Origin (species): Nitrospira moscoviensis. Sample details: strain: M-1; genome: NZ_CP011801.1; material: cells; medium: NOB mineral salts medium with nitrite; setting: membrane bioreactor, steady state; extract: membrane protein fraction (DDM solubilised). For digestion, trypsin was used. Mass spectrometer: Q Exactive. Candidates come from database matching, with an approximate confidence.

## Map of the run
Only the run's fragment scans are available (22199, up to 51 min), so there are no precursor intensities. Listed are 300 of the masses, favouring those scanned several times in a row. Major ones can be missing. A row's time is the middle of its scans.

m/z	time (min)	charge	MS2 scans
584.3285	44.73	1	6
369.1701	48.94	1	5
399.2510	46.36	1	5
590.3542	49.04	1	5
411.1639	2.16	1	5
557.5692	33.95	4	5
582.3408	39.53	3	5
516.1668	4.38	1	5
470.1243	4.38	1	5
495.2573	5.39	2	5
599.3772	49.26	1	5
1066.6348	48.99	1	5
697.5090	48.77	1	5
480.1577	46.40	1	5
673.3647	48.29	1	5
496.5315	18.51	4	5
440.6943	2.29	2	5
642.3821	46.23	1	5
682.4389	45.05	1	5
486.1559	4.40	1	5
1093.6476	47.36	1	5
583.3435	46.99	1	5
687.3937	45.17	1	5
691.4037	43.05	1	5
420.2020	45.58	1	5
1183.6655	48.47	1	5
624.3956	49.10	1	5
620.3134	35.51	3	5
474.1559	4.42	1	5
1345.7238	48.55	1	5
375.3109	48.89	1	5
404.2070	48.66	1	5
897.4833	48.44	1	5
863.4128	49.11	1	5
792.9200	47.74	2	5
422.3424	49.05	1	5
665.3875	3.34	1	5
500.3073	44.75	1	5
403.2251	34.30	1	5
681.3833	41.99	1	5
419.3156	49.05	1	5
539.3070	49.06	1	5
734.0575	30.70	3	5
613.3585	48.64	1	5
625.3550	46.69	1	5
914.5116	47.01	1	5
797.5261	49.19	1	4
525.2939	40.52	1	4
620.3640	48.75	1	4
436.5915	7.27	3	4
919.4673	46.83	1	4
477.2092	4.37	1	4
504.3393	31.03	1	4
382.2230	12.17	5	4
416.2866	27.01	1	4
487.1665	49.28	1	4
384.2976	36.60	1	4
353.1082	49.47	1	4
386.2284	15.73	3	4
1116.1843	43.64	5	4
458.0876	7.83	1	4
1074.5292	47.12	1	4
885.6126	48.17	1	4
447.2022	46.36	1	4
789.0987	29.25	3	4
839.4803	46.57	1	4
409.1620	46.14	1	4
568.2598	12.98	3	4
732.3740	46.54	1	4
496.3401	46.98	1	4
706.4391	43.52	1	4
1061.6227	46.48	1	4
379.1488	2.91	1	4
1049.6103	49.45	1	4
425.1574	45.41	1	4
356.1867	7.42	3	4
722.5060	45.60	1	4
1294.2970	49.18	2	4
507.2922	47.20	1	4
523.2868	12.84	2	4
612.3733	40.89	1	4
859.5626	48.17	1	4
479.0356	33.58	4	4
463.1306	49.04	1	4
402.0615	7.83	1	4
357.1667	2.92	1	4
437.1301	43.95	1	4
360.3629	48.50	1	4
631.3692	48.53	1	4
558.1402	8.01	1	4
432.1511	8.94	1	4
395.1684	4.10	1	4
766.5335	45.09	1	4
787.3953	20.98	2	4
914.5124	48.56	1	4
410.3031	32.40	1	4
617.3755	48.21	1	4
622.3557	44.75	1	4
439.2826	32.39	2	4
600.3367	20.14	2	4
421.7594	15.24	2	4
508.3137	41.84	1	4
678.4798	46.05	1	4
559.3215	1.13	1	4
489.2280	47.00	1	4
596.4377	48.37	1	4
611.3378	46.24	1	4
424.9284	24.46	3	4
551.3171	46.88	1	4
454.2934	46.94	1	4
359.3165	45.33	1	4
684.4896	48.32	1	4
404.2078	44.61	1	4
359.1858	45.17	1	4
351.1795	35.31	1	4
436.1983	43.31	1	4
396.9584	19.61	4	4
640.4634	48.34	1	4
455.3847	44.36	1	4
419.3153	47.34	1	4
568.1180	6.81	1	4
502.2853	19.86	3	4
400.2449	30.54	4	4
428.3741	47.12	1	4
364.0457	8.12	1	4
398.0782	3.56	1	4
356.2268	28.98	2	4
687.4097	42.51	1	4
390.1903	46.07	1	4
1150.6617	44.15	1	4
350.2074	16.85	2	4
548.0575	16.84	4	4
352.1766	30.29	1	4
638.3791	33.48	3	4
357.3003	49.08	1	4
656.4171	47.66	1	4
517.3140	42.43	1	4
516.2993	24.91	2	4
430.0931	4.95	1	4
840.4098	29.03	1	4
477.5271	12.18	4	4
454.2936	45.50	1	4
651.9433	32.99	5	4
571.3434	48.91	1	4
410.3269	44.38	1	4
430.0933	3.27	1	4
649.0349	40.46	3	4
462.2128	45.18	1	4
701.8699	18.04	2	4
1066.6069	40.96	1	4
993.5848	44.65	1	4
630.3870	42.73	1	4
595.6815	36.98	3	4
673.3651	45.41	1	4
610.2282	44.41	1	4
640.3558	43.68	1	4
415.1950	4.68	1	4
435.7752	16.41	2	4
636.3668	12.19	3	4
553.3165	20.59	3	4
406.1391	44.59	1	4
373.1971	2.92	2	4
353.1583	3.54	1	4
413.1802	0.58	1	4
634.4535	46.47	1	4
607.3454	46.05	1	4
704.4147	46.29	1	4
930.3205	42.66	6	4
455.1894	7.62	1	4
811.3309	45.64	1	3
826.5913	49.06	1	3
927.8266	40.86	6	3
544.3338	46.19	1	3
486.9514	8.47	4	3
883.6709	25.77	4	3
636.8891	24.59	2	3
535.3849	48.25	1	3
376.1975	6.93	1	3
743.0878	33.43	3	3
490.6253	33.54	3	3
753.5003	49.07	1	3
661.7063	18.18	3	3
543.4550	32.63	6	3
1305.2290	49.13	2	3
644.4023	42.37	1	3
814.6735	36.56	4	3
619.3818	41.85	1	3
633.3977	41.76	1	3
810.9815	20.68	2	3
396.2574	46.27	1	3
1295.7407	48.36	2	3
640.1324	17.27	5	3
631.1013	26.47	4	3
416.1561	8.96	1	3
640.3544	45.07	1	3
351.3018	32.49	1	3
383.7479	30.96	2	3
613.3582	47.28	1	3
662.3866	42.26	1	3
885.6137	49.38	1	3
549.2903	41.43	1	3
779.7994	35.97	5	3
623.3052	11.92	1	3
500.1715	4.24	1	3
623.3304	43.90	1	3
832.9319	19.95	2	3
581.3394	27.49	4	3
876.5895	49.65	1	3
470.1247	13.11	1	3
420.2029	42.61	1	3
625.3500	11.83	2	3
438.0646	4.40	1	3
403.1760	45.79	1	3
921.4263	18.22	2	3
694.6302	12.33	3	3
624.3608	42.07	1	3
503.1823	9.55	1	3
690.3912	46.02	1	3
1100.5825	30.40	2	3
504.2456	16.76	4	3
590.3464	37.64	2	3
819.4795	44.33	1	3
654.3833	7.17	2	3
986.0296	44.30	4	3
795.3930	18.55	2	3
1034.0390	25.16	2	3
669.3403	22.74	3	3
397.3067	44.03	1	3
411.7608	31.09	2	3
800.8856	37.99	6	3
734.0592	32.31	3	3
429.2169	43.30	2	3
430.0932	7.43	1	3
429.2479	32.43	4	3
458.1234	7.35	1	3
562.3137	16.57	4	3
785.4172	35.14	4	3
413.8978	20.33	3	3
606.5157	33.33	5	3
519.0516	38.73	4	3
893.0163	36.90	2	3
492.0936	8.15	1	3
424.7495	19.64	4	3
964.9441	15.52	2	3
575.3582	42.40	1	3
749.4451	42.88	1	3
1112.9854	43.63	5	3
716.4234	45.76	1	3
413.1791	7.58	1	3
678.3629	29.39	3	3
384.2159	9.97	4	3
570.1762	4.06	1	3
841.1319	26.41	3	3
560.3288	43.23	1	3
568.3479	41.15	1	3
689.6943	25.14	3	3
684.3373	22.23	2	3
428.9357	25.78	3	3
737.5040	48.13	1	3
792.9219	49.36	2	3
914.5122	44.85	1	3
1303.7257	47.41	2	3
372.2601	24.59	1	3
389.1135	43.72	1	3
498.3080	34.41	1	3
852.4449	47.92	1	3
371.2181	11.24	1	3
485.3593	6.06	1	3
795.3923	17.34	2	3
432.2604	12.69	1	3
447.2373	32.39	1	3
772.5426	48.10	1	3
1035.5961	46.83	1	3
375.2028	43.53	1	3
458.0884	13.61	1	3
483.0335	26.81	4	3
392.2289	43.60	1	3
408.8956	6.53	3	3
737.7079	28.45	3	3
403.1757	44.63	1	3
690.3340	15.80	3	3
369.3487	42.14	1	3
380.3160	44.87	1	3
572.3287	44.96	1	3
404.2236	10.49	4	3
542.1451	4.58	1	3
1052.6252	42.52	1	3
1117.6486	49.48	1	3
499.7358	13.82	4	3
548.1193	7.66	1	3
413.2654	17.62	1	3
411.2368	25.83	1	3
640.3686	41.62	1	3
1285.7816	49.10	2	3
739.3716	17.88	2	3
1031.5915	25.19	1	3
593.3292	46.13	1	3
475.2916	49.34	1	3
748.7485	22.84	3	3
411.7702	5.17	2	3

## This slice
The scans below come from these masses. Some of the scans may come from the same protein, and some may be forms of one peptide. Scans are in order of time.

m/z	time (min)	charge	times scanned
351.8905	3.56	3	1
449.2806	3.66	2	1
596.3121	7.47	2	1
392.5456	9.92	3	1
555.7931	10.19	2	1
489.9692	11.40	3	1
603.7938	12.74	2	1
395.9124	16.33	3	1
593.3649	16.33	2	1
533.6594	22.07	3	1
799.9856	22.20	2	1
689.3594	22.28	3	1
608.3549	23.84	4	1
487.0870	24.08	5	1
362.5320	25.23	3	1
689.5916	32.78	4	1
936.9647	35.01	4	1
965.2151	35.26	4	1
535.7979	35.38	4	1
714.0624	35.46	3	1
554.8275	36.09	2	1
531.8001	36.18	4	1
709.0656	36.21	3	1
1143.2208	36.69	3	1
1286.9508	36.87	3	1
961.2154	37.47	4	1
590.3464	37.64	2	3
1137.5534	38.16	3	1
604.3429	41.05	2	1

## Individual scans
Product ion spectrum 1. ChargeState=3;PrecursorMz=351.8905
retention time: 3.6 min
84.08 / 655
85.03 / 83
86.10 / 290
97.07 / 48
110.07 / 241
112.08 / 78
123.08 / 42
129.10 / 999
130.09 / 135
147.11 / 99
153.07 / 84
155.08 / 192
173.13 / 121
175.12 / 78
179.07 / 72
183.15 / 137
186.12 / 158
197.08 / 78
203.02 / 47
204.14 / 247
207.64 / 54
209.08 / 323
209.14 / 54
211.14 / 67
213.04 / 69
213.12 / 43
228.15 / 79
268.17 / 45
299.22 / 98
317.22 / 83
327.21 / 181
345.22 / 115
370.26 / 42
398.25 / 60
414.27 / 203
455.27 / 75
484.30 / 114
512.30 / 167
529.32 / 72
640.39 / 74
Ion assignments:
147.11 → y1 +K
204.14 → y2 +G
317.22 → y3 +L
414.27 → y4 +P
207.64 → y4²⁺
228.15 → b2 +RA
327.21 → b3 +V
398.25 → b4 +A
455.27 → b5 +G
512.30 → b6 +G
640.39 → b7 +K
129.10 → y1-H2O
130.09 → y1-NH3
186.12 → y2-H2O
299.22 → a3
370.26 → a4
484.30 → a6
268.17 → int(PLG)
84.08 → imm K-NH3
86.10 → imm L/I
Best match: RAVAGGKPLGK
Certainty: 99%

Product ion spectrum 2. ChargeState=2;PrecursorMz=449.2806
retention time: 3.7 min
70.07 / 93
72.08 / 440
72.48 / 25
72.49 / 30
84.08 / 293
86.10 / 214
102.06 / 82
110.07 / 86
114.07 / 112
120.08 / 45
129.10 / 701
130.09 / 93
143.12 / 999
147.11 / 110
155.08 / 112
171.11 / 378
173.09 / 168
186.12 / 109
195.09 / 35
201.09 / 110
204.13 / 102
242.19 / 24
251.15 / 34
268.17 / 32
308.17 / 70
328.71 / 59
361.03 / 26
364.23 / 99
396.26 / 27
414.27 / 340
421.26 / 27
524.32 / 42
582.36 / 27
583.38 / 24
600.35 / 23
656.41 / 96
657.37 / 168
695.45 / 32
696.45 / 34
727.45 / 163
Relative to scan 1, the neutral mass is about 156.10 Da lighter. Recurring here: scan 1's y1, y2 and y4. Moved by the same mass: that scan's b3 to 171.11 (b2 here).
Ion assignments:
147.11 → y1 +K
204.13 → y2 +G
414.27 → y4 +PL
656.41 → y7 +GGK
328.71 → y7²⁺
727.45 → y8 +A
364.23 → y8²⁺
171.11 → b2 +AV
129.10 → y1-H2O
130.09 → y1-NH3
186.12 → y2-H2O
396.26 → y4-H2O
582.36 → y6-NH3
143.12 → a2
268.17 → int(PLG)
70.07 → imm P
72.08 → imm V
84.08 → imm K-NH3
86.10 → imm L/I
Best match: AVAGGKPLGK
Certainty: 99%

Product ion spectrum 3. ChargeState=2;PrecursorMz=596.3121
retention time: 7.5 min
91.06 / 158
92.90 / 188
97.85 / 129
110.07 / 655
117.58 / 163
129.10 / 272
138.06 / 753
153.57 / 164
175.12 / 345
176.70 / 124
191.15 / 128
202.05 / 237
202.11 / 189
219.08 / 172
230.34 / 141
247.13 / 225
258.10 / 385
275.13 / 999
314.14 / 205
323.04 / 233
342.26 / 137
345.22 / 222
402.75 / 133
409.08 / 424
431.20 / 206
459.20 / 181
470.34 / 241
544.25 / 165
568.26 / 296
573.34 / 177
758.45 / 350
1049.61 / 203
Ion assignments:
175.12 → y1 +R
345.22 → y3 +GL
573.34 → y5 +EV
758.45 → y7 +GK
219.08 → b2 +AM(ox)
Best match: AM(ox)TNGKEVGLR
Certainty: 90%

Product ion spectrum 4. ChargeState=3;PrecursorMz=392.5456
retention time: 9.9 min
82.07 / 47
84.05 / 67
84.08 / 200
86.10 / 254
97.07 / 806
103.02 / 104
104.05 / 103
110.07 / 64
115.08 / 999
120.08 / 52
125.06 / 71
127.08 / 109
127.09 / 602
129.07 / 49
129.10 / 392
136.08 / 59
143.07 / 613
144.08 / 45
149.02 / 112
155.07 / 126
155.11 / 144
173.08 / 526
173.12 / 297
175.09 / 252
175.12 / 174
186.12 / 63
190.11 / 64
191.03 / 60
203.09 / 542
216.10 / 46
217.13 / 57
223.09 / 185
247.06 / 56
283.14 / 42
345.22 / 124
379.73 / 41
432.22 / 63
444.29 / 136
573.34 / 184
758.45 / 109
Compared with scan 3, this peptide measures about 15.99 Da lighter. Shared peaks include scan 3's y1, y3, y5 and y7.
Ion assignments:
175.12 → y1 +R
345.22 → y3 +GL
173.12 → y3²⁺
444.29 → y4 +V
573.34 → y5 +E
758.45 → y7 +GK
379.73 → y7²⁺
175.09 → a2
84.05 → imm E-H2O
84.08 → imm K-NH3
86.10 → imm L/I
104.05 → imm M
Best match: AMTNGKEVGLR
Certainty: 99%

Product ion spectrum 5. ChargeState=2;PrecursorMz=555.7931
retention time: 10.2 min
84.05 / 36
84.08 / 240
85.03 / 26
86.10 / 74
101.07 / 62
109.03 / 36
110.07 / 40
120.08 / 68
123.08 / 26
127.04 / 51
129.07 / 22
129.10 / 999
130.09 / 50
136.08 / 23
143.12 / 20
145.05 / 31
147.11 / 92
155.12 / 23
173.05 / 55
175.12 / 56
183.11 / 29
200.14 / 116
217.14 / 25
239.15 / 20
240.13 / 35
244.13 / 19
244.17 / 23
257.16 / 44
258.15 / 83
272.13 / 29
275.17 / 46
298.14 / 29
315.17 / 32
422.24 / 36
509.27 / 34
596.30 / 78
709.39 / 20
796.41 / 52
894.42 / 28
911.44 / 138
Ion assignments:
147.11 → y1 +K
275.17 → y2 +Q
422.24 → y3 +F
509.27 → y4 +S
596.30 → y5 +S
709.39 → y6 +L
796.41 → y7 +S
911.44 → y8 +D
200.14 → b2 +AK
315.17 → b3 +D
258.15 → b5²⁺ +SL
129.10 → y1-H2O
130.09 → y1-NH3
257.16 → y2-H2O
894.42 → y8-NH3
183.11 → b2-NH3
298.14 → b3-NH3
84.05 → imm Q-NH3
84.08 → imm K-NH3
86.10 → imm L/I
101.07 → imm Q
120.08 → imm F
Best match: AKDSLSSFQK
Certainty: 99%

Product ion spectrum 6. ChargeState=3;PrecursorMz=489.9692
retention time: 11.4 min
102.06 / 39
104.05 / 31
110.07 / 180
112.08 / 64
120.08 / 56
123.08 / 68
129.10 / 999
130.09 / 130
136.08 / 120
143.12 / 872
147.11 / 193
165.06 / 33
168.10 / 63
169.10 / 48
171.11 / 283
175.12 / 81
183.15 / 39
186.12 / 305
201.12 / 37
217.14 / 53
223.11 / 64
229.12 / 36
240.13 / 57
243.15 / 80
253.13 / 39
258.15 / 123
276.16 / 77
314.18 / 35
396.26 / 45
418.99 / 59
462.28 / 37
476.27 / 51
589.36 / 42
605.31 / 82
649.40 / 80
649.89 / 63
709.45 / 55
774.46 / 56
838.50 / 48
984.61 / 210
Relative to scan 2, this peptide measures about 570.34 Da heavier. The peaks in common include scan 2's b2 and y1. Moved by the same mass, divided by the ion's charge: scan 2's y4 to 984.61 (y9 here), y8²⁺ to 649.40 (y13²⁺ here).
Ion assignments:
147.11 → y1 +K
276.16 → y2 +E
476.27 → y4 +TV
589.36 → y5 +L
984.61 → y9
649.40 → y13²⁺
171.11 → b2 +AV
129.10 → y1-H2O
130.09 → y1-NH3
258.15 → y2-H2O
143.12 → a2
186.12 → int(GK)
201.12 → int(TV)
229.12 → int(VE)
243.15 → int(GGK)
314.18 → int(AGGK)
396.26 → int(GKPL)
102.06 → imm E
Best match: AVAGGKPLGKLTVEK
Certainty: 99%

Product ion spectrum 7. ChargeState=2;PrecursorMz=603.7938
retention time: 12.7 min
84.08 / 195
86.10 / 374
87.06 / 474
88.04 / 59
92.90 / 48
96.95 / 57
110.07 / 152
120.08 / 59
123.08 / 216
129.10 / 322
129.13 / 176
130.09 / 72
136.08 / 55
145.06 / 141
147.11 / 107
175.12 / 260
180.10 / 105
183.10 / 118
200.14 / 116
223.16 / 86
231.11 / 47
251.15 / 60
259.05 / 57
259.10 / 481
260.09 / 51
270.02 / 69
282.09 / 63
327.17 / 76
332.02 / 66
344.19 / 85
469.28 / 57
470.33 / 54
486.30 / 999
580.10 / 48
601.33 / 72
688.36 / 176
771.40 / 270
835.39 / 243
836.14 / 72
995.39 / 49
Ion assignments:
175.12 → y1 +R
486.30 → y4 +PTL
601.33 → y5 +D
688.36 → y6 +S
145.06 → b2 +SG
259.10 → b3 +N
469.28 → y4-NH3
771.40 → y7-CH4SO
231.11 → a3
86.10 → imm L/I
87.06 → imm N
88.04 → imm D
Best match: SGNIM(ox)SDPTLR
Certainty: 99%

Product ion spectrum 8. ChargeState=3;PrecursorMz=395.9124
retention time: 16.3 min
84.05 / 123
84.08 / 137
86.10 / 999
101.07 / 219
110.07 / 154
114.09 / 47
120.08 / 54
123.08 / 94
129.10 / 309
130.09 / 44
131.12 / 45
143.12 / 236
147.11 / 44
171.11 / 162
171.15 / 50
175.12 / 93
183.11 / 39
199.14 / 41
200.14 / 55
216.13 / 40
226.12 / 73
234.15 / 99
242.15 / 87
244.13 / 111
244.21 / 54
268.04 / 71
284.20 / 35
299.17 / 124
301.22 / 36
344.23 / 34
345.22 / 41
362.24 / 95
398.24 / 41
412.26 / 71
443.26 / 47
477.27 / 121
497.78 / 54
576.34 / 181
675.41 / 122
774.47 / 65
Ion assignments:
147.11 → y1 +K
234.15 → y2 +S
362.24 → y3 +K
477.27 → y4 +D
576.34 → y5 +V
675.41 → y6 +V
774.47 → y7 +V
171.11 → b2 +LG
284.20 → b3 +L
412.26 → b4 +Q
129.10 → y1-H2O
130.09 → y1-NH3
216.13 → y2-H2O
344.23 → y3-H2O
143.12 → a2
171.15 → int(VV-CO)
199.14 → int(VV)
242.15 → int(LQ)
244.13 → int(DK)
299.17 → int(GLQ)
398.24 → int(GLQV)
84.05 → imm Q-NH3
84.08 → imm K-NH3
86.10 → imm L/I
101.07 → imm Q
Best match: LGLQVVVDKSK
Certainty: 99%

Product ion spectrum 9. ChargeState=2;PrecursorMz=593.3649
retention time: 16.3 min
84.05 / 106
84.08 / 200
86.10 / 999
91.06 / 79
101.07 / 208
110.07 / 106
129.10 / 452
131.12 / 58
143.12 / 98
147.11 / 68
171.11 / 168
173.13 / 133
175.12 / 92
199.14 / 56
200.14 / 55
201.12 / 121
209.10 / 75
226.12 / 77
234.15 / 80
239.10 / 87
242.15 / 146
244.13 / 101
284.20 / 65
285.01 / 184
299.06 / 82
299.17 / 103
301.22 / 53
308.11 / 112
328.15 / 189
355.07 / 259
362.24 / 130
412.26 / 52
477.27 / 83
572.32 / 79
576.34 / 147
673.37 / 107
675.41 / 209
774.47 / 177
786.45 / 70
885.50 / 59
The same neutral mass as scan 8, at another charge and at about the same time. Shared peaks include that scan's b4, y1, y2, y3, y4, y5, y6 and y7.
Ion assignments:
147.11 → y1 +K
234.15 → y2 +S
362.24 → y3 +K
477.27 → y4 +D
576.34 → y5 +V
675.41 → y6 +V
774.47 → y7 +V
171.11 → b2 +LG
284.20 → b3 +L
412.26 → b4 +Q
129.10 → y1-H2O
885.50 → y8-NH3
143.12 → a2
199.14 → int(VV)
242.15 → int(LQ)
244.13 → int(DK)
299.17 → int(GLQ)
84.05 → imm Q-NH3
84.08 → imm K-NH3
86.10 → imm L/I
101.07 → imm Q
Best match: LGLQVVVDKSK
Certainty: 99%

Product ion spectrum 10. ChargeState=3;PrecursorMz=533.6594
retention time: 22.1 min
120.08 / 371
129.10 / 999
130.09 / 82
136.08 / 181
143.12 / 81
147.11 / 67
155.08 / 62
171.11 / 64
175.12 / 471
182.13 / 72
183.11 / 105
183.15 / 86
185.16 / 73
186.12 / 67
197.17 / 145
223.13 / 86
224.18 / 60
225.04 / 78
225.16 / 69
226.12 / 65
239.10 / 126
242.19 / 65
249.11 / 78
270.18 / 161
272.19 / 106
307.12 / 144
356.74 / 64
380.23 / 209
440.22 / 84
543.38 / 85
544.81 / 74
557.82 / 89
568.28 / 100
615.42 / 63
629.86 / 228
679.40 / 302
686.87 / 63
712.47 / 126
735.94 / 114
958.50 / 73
Ion assignments:
175.12 → y1 +R
543.38 → y4 +IVR
272.19 → y4²⁺
380.23 → y6²⁺ +TD
544.81 → y9²⁺ +LTD
629.86 → y11²⁺ +GI
679.40 → y12²⁺ +V
735.94 → y13²⁺ +L
242.19 → b2 +KL
958.50 → y8-NH3
224.18 → b2-H2O
225.16 → b2-NH3
270.18 → int(LVG)
Best match: KLVGILTDTDIVRR
Certainty: 99%

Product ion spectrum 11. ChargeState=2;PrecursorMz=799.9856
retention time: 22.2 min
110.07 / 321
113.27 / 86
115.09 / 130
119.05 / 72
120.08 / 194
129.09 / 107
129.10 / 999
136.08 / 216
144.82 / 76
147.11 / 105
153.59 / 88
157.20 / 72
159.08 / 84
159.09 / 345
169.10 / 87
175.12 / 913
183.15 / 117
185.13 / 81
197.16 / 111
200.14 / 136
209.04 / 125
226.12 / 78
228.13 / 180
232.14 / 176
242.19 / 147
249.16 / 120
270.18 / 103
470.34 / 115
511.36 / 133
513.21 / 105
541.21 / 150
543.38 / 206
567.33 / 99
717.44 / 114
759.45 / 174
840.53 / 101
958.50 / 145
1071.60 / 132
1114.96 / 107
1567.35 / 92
The same neutral mass as scan 10, in a different charge state and at about the same time. The peaks in common include that scan's b2, y1 and y4.
Ion assignments:
175.12 → y1 +R
543.38 → y4 +IVR
759.45 → y6 +TD
242.19 → b2 +KL
511.36 → b5 +VGI
840.53 → b8 +LTD
958.50 → y8-NH3
270.18 → int(LVG)
Best match: KLVGILTDTDIVRR
Certainty: 90%

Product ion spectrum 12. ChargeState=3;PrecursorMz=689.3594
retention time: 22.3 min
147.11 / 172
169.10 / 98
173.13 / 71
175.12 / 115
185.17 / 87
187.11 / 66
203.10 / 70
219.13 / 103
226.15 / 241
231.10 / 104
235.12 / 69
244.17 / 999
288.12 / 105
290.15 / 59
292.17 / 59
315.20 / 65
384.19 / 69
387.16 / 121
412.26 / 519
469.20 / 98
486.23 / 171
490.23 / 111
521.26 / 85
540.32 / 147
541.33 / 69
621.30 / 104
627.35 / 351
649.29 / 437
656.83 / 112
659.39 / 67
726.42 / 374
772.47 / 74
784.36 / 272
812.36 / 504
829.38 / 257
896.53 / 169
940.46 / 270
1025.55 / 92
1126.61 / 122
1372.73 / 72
Ion assignments:
175.12 → y1 +R
659.39 → y6
772.47 → y7 +L
Best match: M(ox)EEDFIKQASVLSPTAKR
Certainty: 50%

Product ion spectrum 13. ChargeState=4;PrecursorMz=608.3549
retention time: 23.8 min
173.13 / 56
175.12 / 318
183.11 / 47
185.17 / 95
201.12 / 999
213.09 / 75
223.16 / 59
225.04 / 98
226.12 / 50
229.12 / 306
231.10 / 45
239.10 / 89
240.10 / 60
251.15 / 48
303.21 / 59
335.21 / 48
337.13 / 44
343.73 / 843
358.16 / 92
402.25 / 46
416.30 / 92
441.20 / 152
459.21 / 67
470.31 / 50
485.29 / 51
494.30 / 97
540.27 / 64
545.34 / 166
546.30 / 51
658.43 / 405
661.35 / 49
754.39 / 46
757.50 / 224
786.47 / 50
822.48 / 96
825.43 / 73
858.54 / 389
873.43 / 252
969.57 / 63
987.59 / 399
Ion assignments:
175.12 → y1 +R
546.30 → y5
754.39 → y7 +AH
825.43 → y8 +A
251.15 → b2 +HI
223.16 → a2
Best match: HIKPYVLKGETILIAAHGNSLR
Certainty: 55%

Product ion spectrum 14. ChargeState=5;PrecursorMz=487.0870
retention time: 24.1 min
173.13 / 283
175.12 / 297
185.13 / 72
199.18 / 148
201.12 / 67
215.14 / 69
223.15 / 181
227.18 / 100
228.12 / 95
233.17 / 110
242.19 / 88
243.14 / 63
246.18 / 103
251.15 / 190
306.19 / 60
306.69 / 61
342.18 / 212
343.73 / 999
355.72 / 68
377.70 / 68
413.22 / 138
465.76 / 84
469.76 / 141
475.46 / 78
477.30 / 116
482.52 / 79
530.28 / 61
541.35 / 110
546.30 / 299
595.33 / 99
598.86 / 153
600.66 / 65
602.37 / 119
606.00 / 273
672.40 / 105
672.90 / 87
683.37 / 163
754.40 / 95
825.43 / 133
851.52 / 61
Ion assignments:
175.12 → y1 +R
546.30 → y5
683.37 → y6 +H
342.18 → y6²⁺
754.40 → y7 +A
377.70 → y7²⁺
825.43 → y8 +A
413.22 → y8²⁺
469.76 → y9²⁺ +I
251.15 → b2 +HI
851.52 → b7
223.15 → a2
Best match: HIKPYVLKGETILIAAHGNSLR picked at isotope +1
Certainty: 90%

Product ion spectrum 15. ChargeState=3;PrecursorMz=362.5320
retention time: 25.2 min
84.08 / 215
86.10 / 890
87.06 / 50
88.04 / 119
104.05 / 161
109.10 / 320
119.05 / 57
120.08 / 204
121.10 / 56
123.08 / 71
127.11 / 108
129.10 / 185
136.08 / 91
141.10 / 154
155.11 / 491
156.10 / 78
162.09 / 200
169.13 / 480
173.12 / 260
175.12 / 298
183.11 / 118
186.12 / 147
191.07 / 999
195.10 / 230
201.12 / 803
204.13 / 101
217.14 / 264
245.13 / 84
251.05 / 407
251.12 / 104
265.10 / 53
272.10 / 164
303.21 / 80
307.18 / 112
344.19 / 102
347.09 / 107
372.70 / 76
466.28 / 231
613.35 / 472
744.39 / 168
Ion assignments:
175.12 → y1 +R
303.21 → y2 +K
466.28 → y3 +Y
613.35 → y4 +F
307.18 → y4²⁺
744.39 → y5 +M
372.70 → y5²⁺
88.04 → a1
201.12 → a2
84.08 → imm K-NH3
86.10 → imm L/I
104.05 → imm M
120.08 → imm F
136.08 → imm Y
Best match: DLLMFYKR
Certainty: 99%

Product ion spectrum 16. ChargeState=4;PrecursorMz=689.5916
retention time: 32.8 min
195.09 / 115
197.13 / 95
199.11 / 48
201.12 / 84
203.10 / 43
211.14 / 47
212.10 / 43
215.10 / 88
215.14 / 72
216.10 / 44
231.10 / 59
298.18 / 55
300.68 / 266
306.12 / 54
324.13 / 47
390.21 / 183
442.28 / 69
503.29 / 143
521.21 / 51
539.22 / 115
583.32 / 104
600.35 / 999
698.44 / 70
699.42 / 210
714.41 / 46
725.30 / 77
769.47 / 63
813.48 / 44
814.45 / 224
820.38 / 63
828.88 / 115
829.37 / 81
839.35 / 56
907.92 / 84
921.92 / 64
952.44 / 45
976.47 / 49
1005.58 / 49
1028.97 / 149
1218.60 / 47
Ion assignments:
390.21 → y3 +SQR
503.29 → y4 +L
600.35 → y5 +P
300.68 → y5²⁺
699.42 → y6 +V
814.45 → y7 +D
195.09 → b2 +HG
324.13 → b3 +E
539.22 → b5 +SQ
725.30 → b6 +W
839.35 → b7 +N
952.44 → b8 +L
828.88 → b14²⁺
921.92 → b15²⁺ +W
1028.97 → b17²⁺ +VD
583.32 → y5-NH3
306.12 → b3-H2O
521.21 → b5-H2O
197.13 → int(VP)
201.12 → int(LS)
211.14 → int(PL)
215.10 → int(VD)
216.10 → int(SQ)
298.18 → int(PLS)
Best match: HGESQWNLENRFTGWVDVPLSQR
Certainty: 99%

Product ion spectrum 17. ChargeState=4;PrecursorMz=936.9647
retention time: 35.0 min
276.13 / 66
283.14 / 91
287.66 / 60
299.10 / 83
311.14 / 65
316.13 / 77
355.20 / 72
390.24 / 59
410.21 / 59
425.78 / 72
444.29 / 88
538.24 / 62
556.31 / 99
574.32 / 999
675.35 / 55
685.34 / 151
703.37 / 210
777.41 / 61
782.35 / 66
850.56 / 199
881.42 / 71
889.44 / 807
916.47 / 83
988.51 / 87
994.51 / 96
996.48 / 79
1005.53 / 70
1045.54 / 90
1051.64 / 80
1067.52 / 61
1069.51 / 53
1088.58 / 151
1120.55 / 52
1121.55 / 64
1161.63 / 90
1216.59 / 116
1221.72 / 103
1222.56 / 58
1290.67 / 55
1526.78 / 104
Ion assignments:
390.24 → y4
574.32 → y6 +PS
287.66 → y6²⁺
703.37 → y7 +E
889.44 → y8 +W
988.51 → y9 +V
1045.54 → y10 +G
1216.59 → y12 +GN
556.31 → y6-H2O
685.34 → y7-H2O
355.20 → b4-H2O
316.13 → int(WE)
Best match: VSSVEDLNANGFSTLTTQAHQDVIGNGVWEPSGSVK picked at isotope +1
Certainty: 45%
Alternative assignments: VSSVEDLNAN(deam)GFSTLTTQAHQDVIGNGVWEPSGSVK [10%]
Either deamidation, or the instrument picked a heavier isotope.

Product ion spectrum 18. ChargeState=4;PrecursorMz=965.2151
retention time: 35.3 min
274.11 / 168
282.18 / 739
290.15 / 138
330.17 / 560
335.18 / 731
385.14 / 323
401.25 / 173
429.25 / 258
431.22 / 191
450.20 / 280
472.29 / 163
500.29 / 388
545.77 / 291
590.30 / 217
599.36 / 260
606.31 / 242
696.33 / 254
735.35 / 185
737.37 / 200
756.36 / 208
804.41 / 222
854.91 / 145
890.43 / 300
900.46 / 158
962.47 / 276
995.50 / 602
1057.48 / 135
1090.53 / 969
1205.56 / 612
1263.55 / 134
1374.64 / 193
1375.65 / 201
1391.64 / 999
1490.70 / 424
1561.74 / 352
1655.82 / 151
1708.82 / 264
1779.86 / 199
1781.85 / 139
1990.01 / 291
Ion assignments:
335.18 → y3 +GMK
450.20 → y4 +N(deam)
606.31 → y5 +R
735.35 → y6 +E
962.47 → y8 +NI
1090.53 → y10 +GA
545.77 → y10²⁺
1205.56 → y11 +D
1391.64 → y12 +W
696.33 → y12²⁺
1490.70 → y13 +V
1561.74 → y14 +A
1708.82 → y15 +F
854.91 → y15²⁺
1779.86 → y16 +A
890.43 → y16²⁺
1990.01 → y18 +PI
995.50 → y18²⁺
330.17 → b3 +SLE
431.22 → b4 +T
1375.65 → b26-H2O²⁺
1781.85 → b34-H2O²⁺
282.18 → int(PIA)
290.15 → int(AFA)
429.25 → int(PIAF)
500.29 → int(PIAFA)
599.36 → int(PIAFAV)
Best match: SLETGDANDTQFKAGM(ox)SVPIAFAVWDGANIERN(deam)GMK
Certainty: 85%

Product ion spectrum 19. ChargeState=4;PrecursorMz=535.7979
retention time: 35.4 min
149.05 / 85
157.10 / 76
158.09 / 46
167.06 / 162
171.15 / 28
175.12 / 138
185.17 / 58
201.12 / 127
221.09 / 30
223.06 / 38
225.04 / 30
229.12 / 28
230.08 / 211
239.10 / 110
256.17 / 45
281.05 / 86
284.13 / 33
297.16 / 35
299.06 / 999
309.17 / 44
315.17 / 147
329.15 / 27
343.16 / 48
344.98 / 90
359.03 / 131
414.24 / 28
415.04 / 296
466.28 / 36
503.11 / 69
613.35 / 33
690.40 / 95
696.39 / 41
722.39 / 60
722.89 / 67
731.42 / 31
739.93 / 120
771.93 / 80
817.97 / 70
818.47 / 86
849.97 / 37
Compared with scan 15, the neutral mass is about 1054.59 Da heavier. Shared peaks include scan 15's y1, y3 and y4.
Ion assignments:
175.12 → y1 +R
466.28 → y3 +YK
613.35 → y4 +F
722.39 → y11²⁺
771.93 → y12²⁺ +V
849.97 → y14²⁺ +GV
230.08 → b3 +GGD
343.16 → b4 +I
158.09 → y1-NH3
696.39 → y5-CH4SO
690.40 → y11-CH4SO²⁺
739.93 → y12-CH4SO²⁺
817.97 → y14-CH4SO²⁺
315.17 → a4
722.89 → y11²⁺ isotope
818.47 → y14-CH4SO²⁺ isotope
Best match: GGDIVGVVSVRDLLM(ox)FYKR
Certainty: 90%

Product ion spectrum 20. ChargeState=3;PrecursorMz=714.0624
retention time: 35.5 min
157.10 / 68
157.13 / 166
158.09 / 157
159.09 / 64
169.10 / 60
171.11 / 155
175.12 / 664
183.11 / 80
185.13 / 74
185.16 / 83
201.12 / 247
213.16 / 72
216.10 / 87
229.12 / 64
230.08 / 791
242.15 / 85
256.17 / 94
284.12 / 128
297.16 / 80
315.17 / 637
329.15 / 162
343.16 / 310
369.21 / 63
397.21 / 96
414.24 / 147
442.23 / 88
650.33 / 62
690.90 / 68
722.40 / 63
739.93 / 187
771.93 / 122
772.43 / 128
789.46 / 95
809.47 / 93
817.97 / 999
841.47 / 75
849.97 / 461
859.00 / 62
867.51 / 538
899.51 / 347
Same neutral mass as scan 19, at another charge and at about the same time. Shared peaks include scan 19's b3, b4, y1, y11²⁺, y12²⁺ and y14²⁺.
Ion assignments:
175.12 → y1 +R
722.40 → y11²⁺
771.93 → y12²⁺ +V
849.97 → y14²⁺ +GV
899.51 → y15²⁺ +V
230.08 → b3 +GGD
343.16 → b4 +I
442.23 → b5 +V
690.90 → b14²⁺
158.09 → y1-NH3
809.47 → y6-CH4SO
739.93 → y12-CH4SO²⁺
817.97 → y14-CH4SO²⁺
867.51 → y15-CH4SO²⁺
315.17 → a4
414.24 → a5
256.17 → int(VGV)
772.43 → y12²⁺ isotope
Best match: GGDIVGVVSVRDLLM(ox)FYKR
Certainty: 90%

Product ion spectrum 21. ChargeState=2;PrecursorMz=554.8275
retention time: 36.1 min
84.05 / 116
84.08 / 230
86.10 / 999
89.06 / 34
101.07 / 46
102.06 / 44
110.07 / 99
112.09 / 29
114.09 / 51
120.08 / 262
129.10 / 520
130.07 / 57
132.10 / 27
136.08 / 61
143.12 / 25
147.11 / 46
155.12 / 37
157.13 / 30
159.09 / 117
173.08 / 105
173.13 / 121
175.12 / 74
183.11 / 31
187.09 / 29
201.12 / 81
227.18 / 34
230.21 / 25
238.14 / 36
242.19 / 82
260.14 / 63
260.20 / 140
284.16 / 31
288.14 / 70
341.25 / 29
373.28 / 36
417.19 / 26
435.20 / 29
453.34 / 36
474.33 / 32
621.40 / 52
Ion assignments:
132.10 → y1 +L
260.20 → y2 +K
373.28 → y3 +L
474.33 → y4 +T
621.40 → y5 +F
201.12 → b2 +LS
114.09 → y1-H2O
242.19 → y2-H2O
183.11 → b2-H2O
284.16 → b3-H2O
173.13 → a2
260.14 → int(TW-CO)
288.14 → int(TW)
417.19 → int(TWF-H2O)
435.20 → int(TWF)
84.08 → imm K-NH3
86.10 → imm L/I
120.08 → imm F
159.09 → imm W
Best match: LSTWFTLKL
Certainty: 95%

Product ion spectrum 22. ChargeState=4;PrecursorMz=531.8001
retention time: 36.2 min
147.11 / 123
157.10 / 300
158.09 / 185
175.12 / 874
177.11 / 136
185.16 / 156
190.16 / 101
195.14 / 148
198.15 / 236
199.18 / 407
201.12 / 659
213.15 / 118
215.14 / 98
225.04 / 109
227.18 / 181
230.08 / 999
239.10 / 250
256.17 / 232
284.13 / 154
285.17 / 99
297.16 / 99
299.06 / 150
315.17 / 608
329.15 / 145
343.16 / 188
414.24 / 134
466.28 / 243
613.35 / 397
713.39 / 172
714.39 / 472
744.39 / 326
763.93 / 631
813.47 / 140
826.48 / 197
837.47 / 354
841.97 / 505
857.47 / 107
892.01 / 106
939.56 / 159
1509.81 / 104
Relative to scan 19, this peptide measures about 15.99 Da lighter. The peaks in common include that scan's b3, b4, y1, y3 and y4. Shifted by that mass, divided by the ion's charge: scan 19's y11²⁺ to 714.39, y12²⁺ to 763.93, y14²⁺ to 841.97.
Ion assignments:
175.12 → y1 +R
466.28 → y3 +YK
613.35 → y4 +F
744.39 → y5 +M
857.47 → y6 +L
714.39 → y11²⁺
763.93 → y12²⁺ +V
813.47 → y13²⁺ +V
841.97 → y14²⁺ +G
230.08 → b3 +GGD
343.16 → b4 +I
158.09 → y1-NH3
1509.81 → y12-NH3
315.17 → a4
157.10 → int(VG)
199.18 → int(LL-CO)
227.18 → int(LL)
256.17 → int(VGV)
Best match: GGDIVGVVSVRDLLMFYKR
Certainty: 99%

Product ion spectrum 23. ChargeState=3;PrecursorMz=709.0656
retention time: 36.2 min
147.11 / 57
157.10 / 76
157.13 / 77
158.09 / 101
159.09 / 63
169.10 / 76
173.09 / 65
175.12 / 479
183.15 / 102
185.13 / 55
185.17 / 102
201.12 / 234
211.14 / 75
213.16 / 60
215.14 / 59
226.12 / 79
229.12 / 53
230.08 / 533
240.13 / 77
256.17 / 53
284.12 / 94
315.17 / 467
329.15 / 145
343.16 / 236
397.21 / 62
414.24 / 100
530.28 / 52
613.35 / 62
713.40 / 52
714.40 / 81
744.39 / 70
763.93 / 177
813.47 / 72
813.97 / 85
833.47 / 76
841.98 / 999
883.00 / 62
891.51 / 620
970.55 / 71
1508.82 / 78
Ion assignments:
175.12 → y1 +R
613.35 → y4 +FYK
744.39 → y5 +M
970.55 → y7 +LL
714.40 → y11²⁺
763.93 → y12²⁺ +V
813.47 → y13²⁺ +V
841.98 → y14²⁺ +G
891.51 → y15²⁺ +V
230.08 → b3 +GGD
343.16 → b4 +I
158.09 → y1-NH3
833.47 → y14-NH3²⁺
883.00 → y15-NH3²⁺
315.17 → a4
157.10 → int(VG)
185.17 → int(IV-CO)
201.12 → int(DI-CO)
213.16 → int(IV)
229.12 → int(DI)
256.17 → int(VGV)
Best match: GGDIVGVVSVRDLLMFYKR picked at isotope +1
Certainty: 99%

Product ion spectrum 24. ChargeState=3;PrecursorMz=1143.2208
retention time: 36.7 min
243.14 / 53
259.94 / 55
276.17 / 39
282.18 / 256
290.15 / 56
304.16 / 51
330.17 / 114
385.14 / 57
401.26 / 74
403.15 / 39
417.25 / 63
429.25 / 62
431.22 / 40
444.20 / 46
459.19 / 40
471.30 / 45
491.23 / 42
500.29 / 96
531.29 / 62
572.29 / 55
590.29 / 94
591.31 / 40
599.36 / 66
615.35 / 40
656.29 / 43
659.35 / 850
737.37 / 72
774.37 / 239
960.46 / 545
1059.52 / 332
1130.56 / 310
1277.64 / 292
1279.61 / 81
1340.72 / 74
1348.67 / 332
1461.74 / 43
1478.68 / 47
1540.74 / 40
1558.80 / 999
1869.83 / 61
Ion assignments:
304.16 → y2 +ER
417.25 → y3 +I
531.29 → y4 +N
659.35 → y6 +GA
774.37 → y7 +D
960.46 → y8 +W
1059.52 → y9 +V
1130.56 → y10 +A
1277.64 → y11 +F
1348.67 → y12 +A
1461.74 → y13 +I
1558.80 → y14 +P
330.17 → b3 +SLE
431.22 → b4 +T
1478.68 → b14
1540.74 → y29-NH3²⁺
656.29 → b7-H2O
243.14 → int(LE)
276.17 → int(FK)
282.18 → int(PIA)
290.15 → int(AFA)
403.15 → int(ETGD)
429.25 → int(PIAF)
459.19 → int(NDTQ)
500.29 → int(PIAFA)
599.36 → int(PIAFAV)
Best match: SLETGDANDTQFKAGM(ox)SVPIAFAVWDGANIER picked at isotope +1
Certainty: 85%

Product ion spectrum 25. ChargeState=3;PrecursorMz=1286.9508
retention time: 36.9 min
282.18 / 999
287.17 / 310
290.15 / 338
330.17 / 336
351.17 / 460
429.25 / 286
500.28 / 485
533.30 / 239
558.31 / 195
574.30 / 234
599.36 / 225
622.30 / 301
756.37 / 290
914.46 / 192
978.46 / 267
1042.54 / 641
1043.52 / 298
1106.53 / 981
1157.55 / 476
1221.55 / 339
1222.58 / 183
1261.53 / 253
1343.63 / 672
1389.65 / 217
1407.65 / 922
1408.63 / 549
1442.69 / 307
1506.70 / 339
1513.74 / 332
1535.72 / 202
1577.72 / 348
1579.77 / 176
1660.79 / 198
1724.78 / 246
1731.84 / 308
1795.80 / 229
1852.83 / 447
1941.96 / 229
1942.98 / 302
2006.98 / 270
Ion assignments: no ion series assigned
Best match: unassigned

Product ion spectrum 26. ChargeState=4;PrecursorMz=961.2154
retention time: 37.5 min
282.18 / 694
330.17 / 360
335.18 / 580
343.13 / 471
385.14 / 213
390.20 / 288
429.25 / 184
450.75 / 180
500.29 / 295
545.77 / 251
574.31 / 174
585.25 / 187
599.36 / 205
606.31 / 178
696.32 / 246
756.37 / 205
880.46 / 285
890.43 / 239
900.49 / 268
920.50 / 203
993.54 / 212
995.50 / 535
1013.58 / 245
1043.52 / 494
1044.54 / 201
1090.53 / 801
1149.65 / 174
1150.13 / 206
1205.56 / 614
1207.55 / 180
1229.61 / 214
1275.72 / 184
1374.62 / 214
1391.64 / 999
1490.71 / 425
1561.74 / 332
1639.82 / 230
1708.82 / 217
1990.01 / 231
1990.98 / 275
Relative to scan 18, this peptide measures about 16.00 Da lighter. Shared peaks include scan 18's y12, y12²⁺, y13, y14, y15, y16²⁺, y18 and y18²⁺.
Ion assignments:
335.18 → y3 +GMK
606.31 → y5 +RN(deam)
1090.53 → y10
545.77 → y10²⁺
1205.56 → y11 +D
1391.64 → y12 +W
696.32 → y12²⁺
1490.71 → y13 +V
1561.74 → y14 +A
1708.82 → y15 +F
890.43 → y16²⁺ +A
1990.01 → y18 +PI
995.50 → y18²⁺
330.17 → b3 +SLE
1374.62 → y12-NH3
585.25 → b6-H2O
282.18 → int(PIA)
429.25 → int(PIAF)
500.29 → int(PIAFA)
599.36 → int(PIAFAV)
Best match: SLETGDANDTQFKAGMSVPIAFAVWDGANIERN(deam)GMK
Certainty: 85%

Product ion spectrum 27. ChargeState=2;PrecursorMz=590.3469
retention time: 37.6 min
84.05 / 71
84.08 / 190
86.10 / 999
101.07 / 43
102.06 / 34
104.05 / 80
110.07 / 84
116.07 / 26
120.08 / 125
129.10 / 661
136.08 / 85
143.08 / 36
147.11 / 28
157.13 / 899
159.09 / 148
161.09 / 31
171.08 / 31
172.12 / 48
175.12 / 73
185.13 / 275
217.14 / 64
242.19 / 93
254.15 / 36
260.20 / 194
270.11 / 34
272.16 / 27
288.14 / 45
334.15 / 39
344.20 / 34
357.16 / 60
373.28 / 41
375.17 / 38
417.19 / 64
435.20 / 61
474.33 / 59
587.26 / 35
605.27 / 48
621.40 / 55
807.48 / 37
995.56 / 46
Compared with scan 21, this peptide measures about 71.04 Da heavier. The peaks in common include scan 21's y2, y3, y4 and y5. Moved by the same mass: scan 21's b2 to 272.16 (b3 here).
Ion assignments:
260.20 → y2 +KL
373.28 → y3 +L
474.33 → y4 +T
621.40 → y5 +F
807.48 → y6 +W
995.56 → y8 +ST
185.13 → b2 +AL
272.16 → b3 +S
242.19 → y2-H2O
254.15 → b3-H2O
157.13 → a2
288.14 → int(TW)
334.15 → int(WF)
357.16 → int(STW-H2O)
375.17 → int(STW)
417.19 → int(TWF-H2O)
435.20 → int(TWF)
84.08 → imm K-NH3
86.10 → imm L/I
120.08 → imm F
159.09 → imm W
Best match: ALSTWFTLKL
Certainty: 99%

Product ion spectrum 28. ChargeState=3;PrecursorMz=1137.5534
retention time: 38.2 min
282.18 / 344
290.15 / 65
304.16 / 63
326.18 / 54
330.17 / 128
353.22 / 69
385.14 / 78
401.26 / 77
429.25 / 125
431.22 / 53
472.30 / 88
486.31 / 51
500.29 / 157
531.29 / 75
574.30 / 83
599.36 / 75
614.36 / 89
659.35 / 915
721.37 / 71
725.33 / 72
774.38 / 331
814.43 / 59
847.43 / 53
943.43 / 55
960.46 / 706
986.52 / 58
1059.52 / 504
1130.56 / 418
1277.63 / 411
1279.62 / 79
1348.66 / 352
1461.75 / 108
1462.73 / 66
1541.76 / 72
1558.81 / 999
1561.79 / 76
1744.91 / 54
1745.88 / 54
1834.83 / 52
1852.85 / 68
Relative to scan 26, the neutral mass is about 431.19 Da lighter. Shared peaks include that scan's b3. Shifted by that mass: that scan's y10 to 659.35 (y6 here), y11 to 774.38 (y7 here), y12 to 960.46 (y8 here), y13 to 1059.52 (y9 here), y14 to 1130.56 (y10 here).
Ion assignments:
304.16 → y2 +ER
531.29 → y4 +NI
659.35 → y6 +GA
774.38 → y7 +D
960.46 → y8 +W
1059.52 → y9 +V
1130.56 → y10 +A
1277.63 → y11 +F
1348.66 → y12 +A
1461.75 → y13 +I
1558.81 → y14 +P
1744.91 → y16 +SV
330.17 → b3 +SLE
431.22 → b4 +T
1852.85 → b18
943.43 → y8-NH3
1834.83 → b18-H2O
282.18 → int(PIA)
290.15 → int(AFA)
429.25 → int(PIAF)
500.29 → int(PIAFA)
599.36 → int(PIAFAV)
Best match: SLETGDANDTQFKAGMSVPIAFAVWDGANIER
Certainty: 90%

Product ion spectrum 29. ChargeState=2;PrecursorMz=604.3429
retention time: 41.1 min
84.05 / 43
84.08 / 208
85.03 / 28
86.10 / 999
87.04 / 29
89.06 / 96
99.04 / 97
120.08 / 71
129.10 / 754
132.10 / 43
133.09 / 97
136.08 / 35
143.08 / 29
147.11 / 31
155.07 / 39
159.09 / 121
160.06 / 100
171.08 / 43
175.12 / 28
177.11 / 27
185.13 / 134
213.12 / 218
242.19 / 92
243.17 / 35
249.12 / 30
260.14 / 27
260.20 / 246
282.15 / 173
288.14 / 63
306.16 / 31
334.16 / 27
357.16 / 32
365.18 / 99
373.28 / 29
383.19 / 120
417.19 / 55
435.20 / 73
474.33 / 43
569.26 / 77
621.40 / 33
Against scan 27, this peptide measures about 27.99 Da heavier. Recurring here: scan 27's y2, y3, y4 and y5. Shifted by that mass: scan 27's b2 to 213.12.
Ion assignments:
132.10 → y1 +L
260.20 → y2 +K
373.28 → y3 +L
474.33 → y4 +T
621.40 → y5 +F
213.12 → b2 +(fo)-AL
242.19 → y2-H2O
243.17 → y2-NH3
282.15 → b3-H2O
383.19 → b4-H2O
185.13 → a2
249.12 → int(FT)
260.14 → int(TW-CO)
288.14 → int(TW)
306.16 → int(WF-CO)
334.16 → int(WF)
417.19 → int(TWF-H2O)
435.20 → int(TWF)
84.08 → imm K-NH3
86.10 → imm L/I
120.08 → imm F
159.09 → imm W
Best match: (fo)-ALSTWFTLKL
Certainty: 85%

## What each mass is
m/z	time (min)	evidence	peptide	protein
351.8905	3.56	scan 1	RAVAGGKPLGK	CBS domain-containing protein (A0A0K2GB32)
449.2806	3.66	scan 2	AVAGGKPLGK	CBS domain-containing protein (A0A0K2GB32)
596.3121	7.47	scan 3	AM(ox)TNGKEVGLR	Putative Nitrite oxidoreductase, membrane subunit (A0A0K2GGE5)
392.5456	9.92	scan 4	AMTNGKEVGLR	Putative Nitrite oxidoreductase, membrane subunit (A0A0K2GGE5)
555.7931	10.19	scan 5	AKDSLSSFQK	Putative Outer membrane chaperone Skp (Modular protein) (A0A0K2GG71)
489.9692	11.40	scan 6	AVAGGKPLGKLTVEK	CBS domain-containing protein (A0A0K2GB32)
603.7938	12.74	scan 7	SGNIM(ox)SDPTLR	Putative Nitrite oxidoreductase, membrane subunit (A0A0K2GGE5)
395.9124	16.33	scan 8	LGLQVVVDKSK	Putative Outer membrane chaperone Skp (Modular protein) (A0A0K2GG71)
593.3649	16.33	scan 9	LGLQVVVDKSK	Putative Outer membrane chaperone Skp (Modular protein) (A0A0K2GG71)
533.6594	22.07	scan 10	KLVGILTDTDIVRR	CBS domain-containing protein (A0A0K2GB32)
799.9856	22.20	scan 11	KLVGILTDTDIVRR	CBS domain-containing protein (A0A0K2GB32)
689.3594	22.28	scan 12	M(ox)EEDFIKQASVLSPTAKR (only a guess)	Putative Outer membrane chaperone Skp (Modular protein) (A0A0K2GG71), if the peptide is right
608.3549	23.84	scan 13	HIKPYVLKGETILIAAHGNSLR (uncertain)	gpmA, if the peptide is right
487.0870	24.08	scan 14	HIKPYVLKGETILIAAHGNSLR picked at isotope +1	gpmA
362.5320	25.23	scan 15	DLLMFYKR	CBS domain-containing protein (A0A0K2GB32)
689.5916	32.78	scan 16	HGESQWNLENRFTGWVDVPLSQR	gpmA
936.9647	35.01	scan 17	VSSVEDLNANGFSTLTTQAHQDVIGNGVWEPSGSVK picked at isotope +1 (only a guess)	Putative Nitrite oxidoreductase, membrane subunit (A0A0K2GGE5), if the peptide is right
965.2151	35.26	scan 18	SLETGDANDTQFKAGM(ox)SVPIAFAVWDGANIERN(deam)GMK	Putative Nitrite oxidoreductase, membrane subunit (A0A0K2GGE5)
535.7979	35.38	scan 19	GGDIVGVVSVRDLLM(ox)FYKR	CBS domain-containing protein (A0A0K2GB32)
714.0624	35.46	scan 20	GGDIVGVVSVRDLLM(ox)FYKR	CBS domain-containing protein (A0A0K2GB32)
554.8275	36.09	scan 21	LSTWFTLKL	Putative Nitrite oxidoreductase, membrane subunit (A0A0K2GGE5)
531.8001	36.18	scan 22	GGDIVGVVSVRDLLMFYKR	CBS domain-containing protein (A0A0K2GB32)
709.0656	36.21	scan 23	GGDIVGVVSVRDLLMFYKR picked at isotope +1	CBS domain-containing protein (A0A0K2GB32)
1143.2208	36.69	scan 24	SLETGDANDTQFKAGM(ox)SVPIAFAVWDGANIER picked at isotope +1	Putative Nitrite oxidoreductase, membrane subunit (A0A0K2GGE5)
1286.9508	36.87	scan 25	unknown	-
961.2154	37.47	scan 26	SLETGDANDTQFKAGMSVPIAFAVWDGANIERN(deam)GMK	Putative Nitrite oxidoreductase, membrane subunit (A0A0K2GGE5)
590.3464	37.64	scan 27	ALSTWFTLKL	Putative Nitrite oxidoreductase, membrane subunit (A0A0K2GGE5)
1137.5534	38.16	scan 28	SLETGDANDTQFKAGMSVPIAFAVWDGANIER	Putative Nitrite oxidoreductase, membrane subunit (A0A0K2GGE5)
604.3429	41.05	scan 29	(fo)-ALSTWFTLKL	Putative Nitrite oxidoreductase, membrane subunit (A0A0K2GGE5)

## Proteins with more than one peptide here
- Scans 1, 2, 6, 10, 11, 15, 19, 20, 22 and 23: 6 peptides of CBS domain-containing protein (NITMOv2_1735, A0A0K2GB32). These scans cover residues 44-72 and 107-125 of its 144 residues.
- Scans 3, 4, 7, 18, 21, 24, 26, 27, 28 and 29: 6 peptides of Putative Nitrite oxidoreductase, membrane subunit (NITMOv2_3624, A0A0K2GGE5). These scans cover residues 91-101, 209-219 and 271-316 of its 316 residues. Scan 17 may belong here too.
- Scans 5, 8 and 9: 2 peptides of Putative Outer membrane chaperone Skp (Modular protein) (NITMOv2_3539, A0A0K2GG71). These scans cover residues 109-118 and 201-211 of its 237 residues. Scan 12 may belong here too.
- Scans 14 and 16: 2 peptides of 2,3-bisphosphoglycerate-dependent phosphoglycerate mutase (gpmA, A0A0K2G771). These scans cover residues 9-31 and 139-160 of its 201 residues. Scan 13 may belong here too.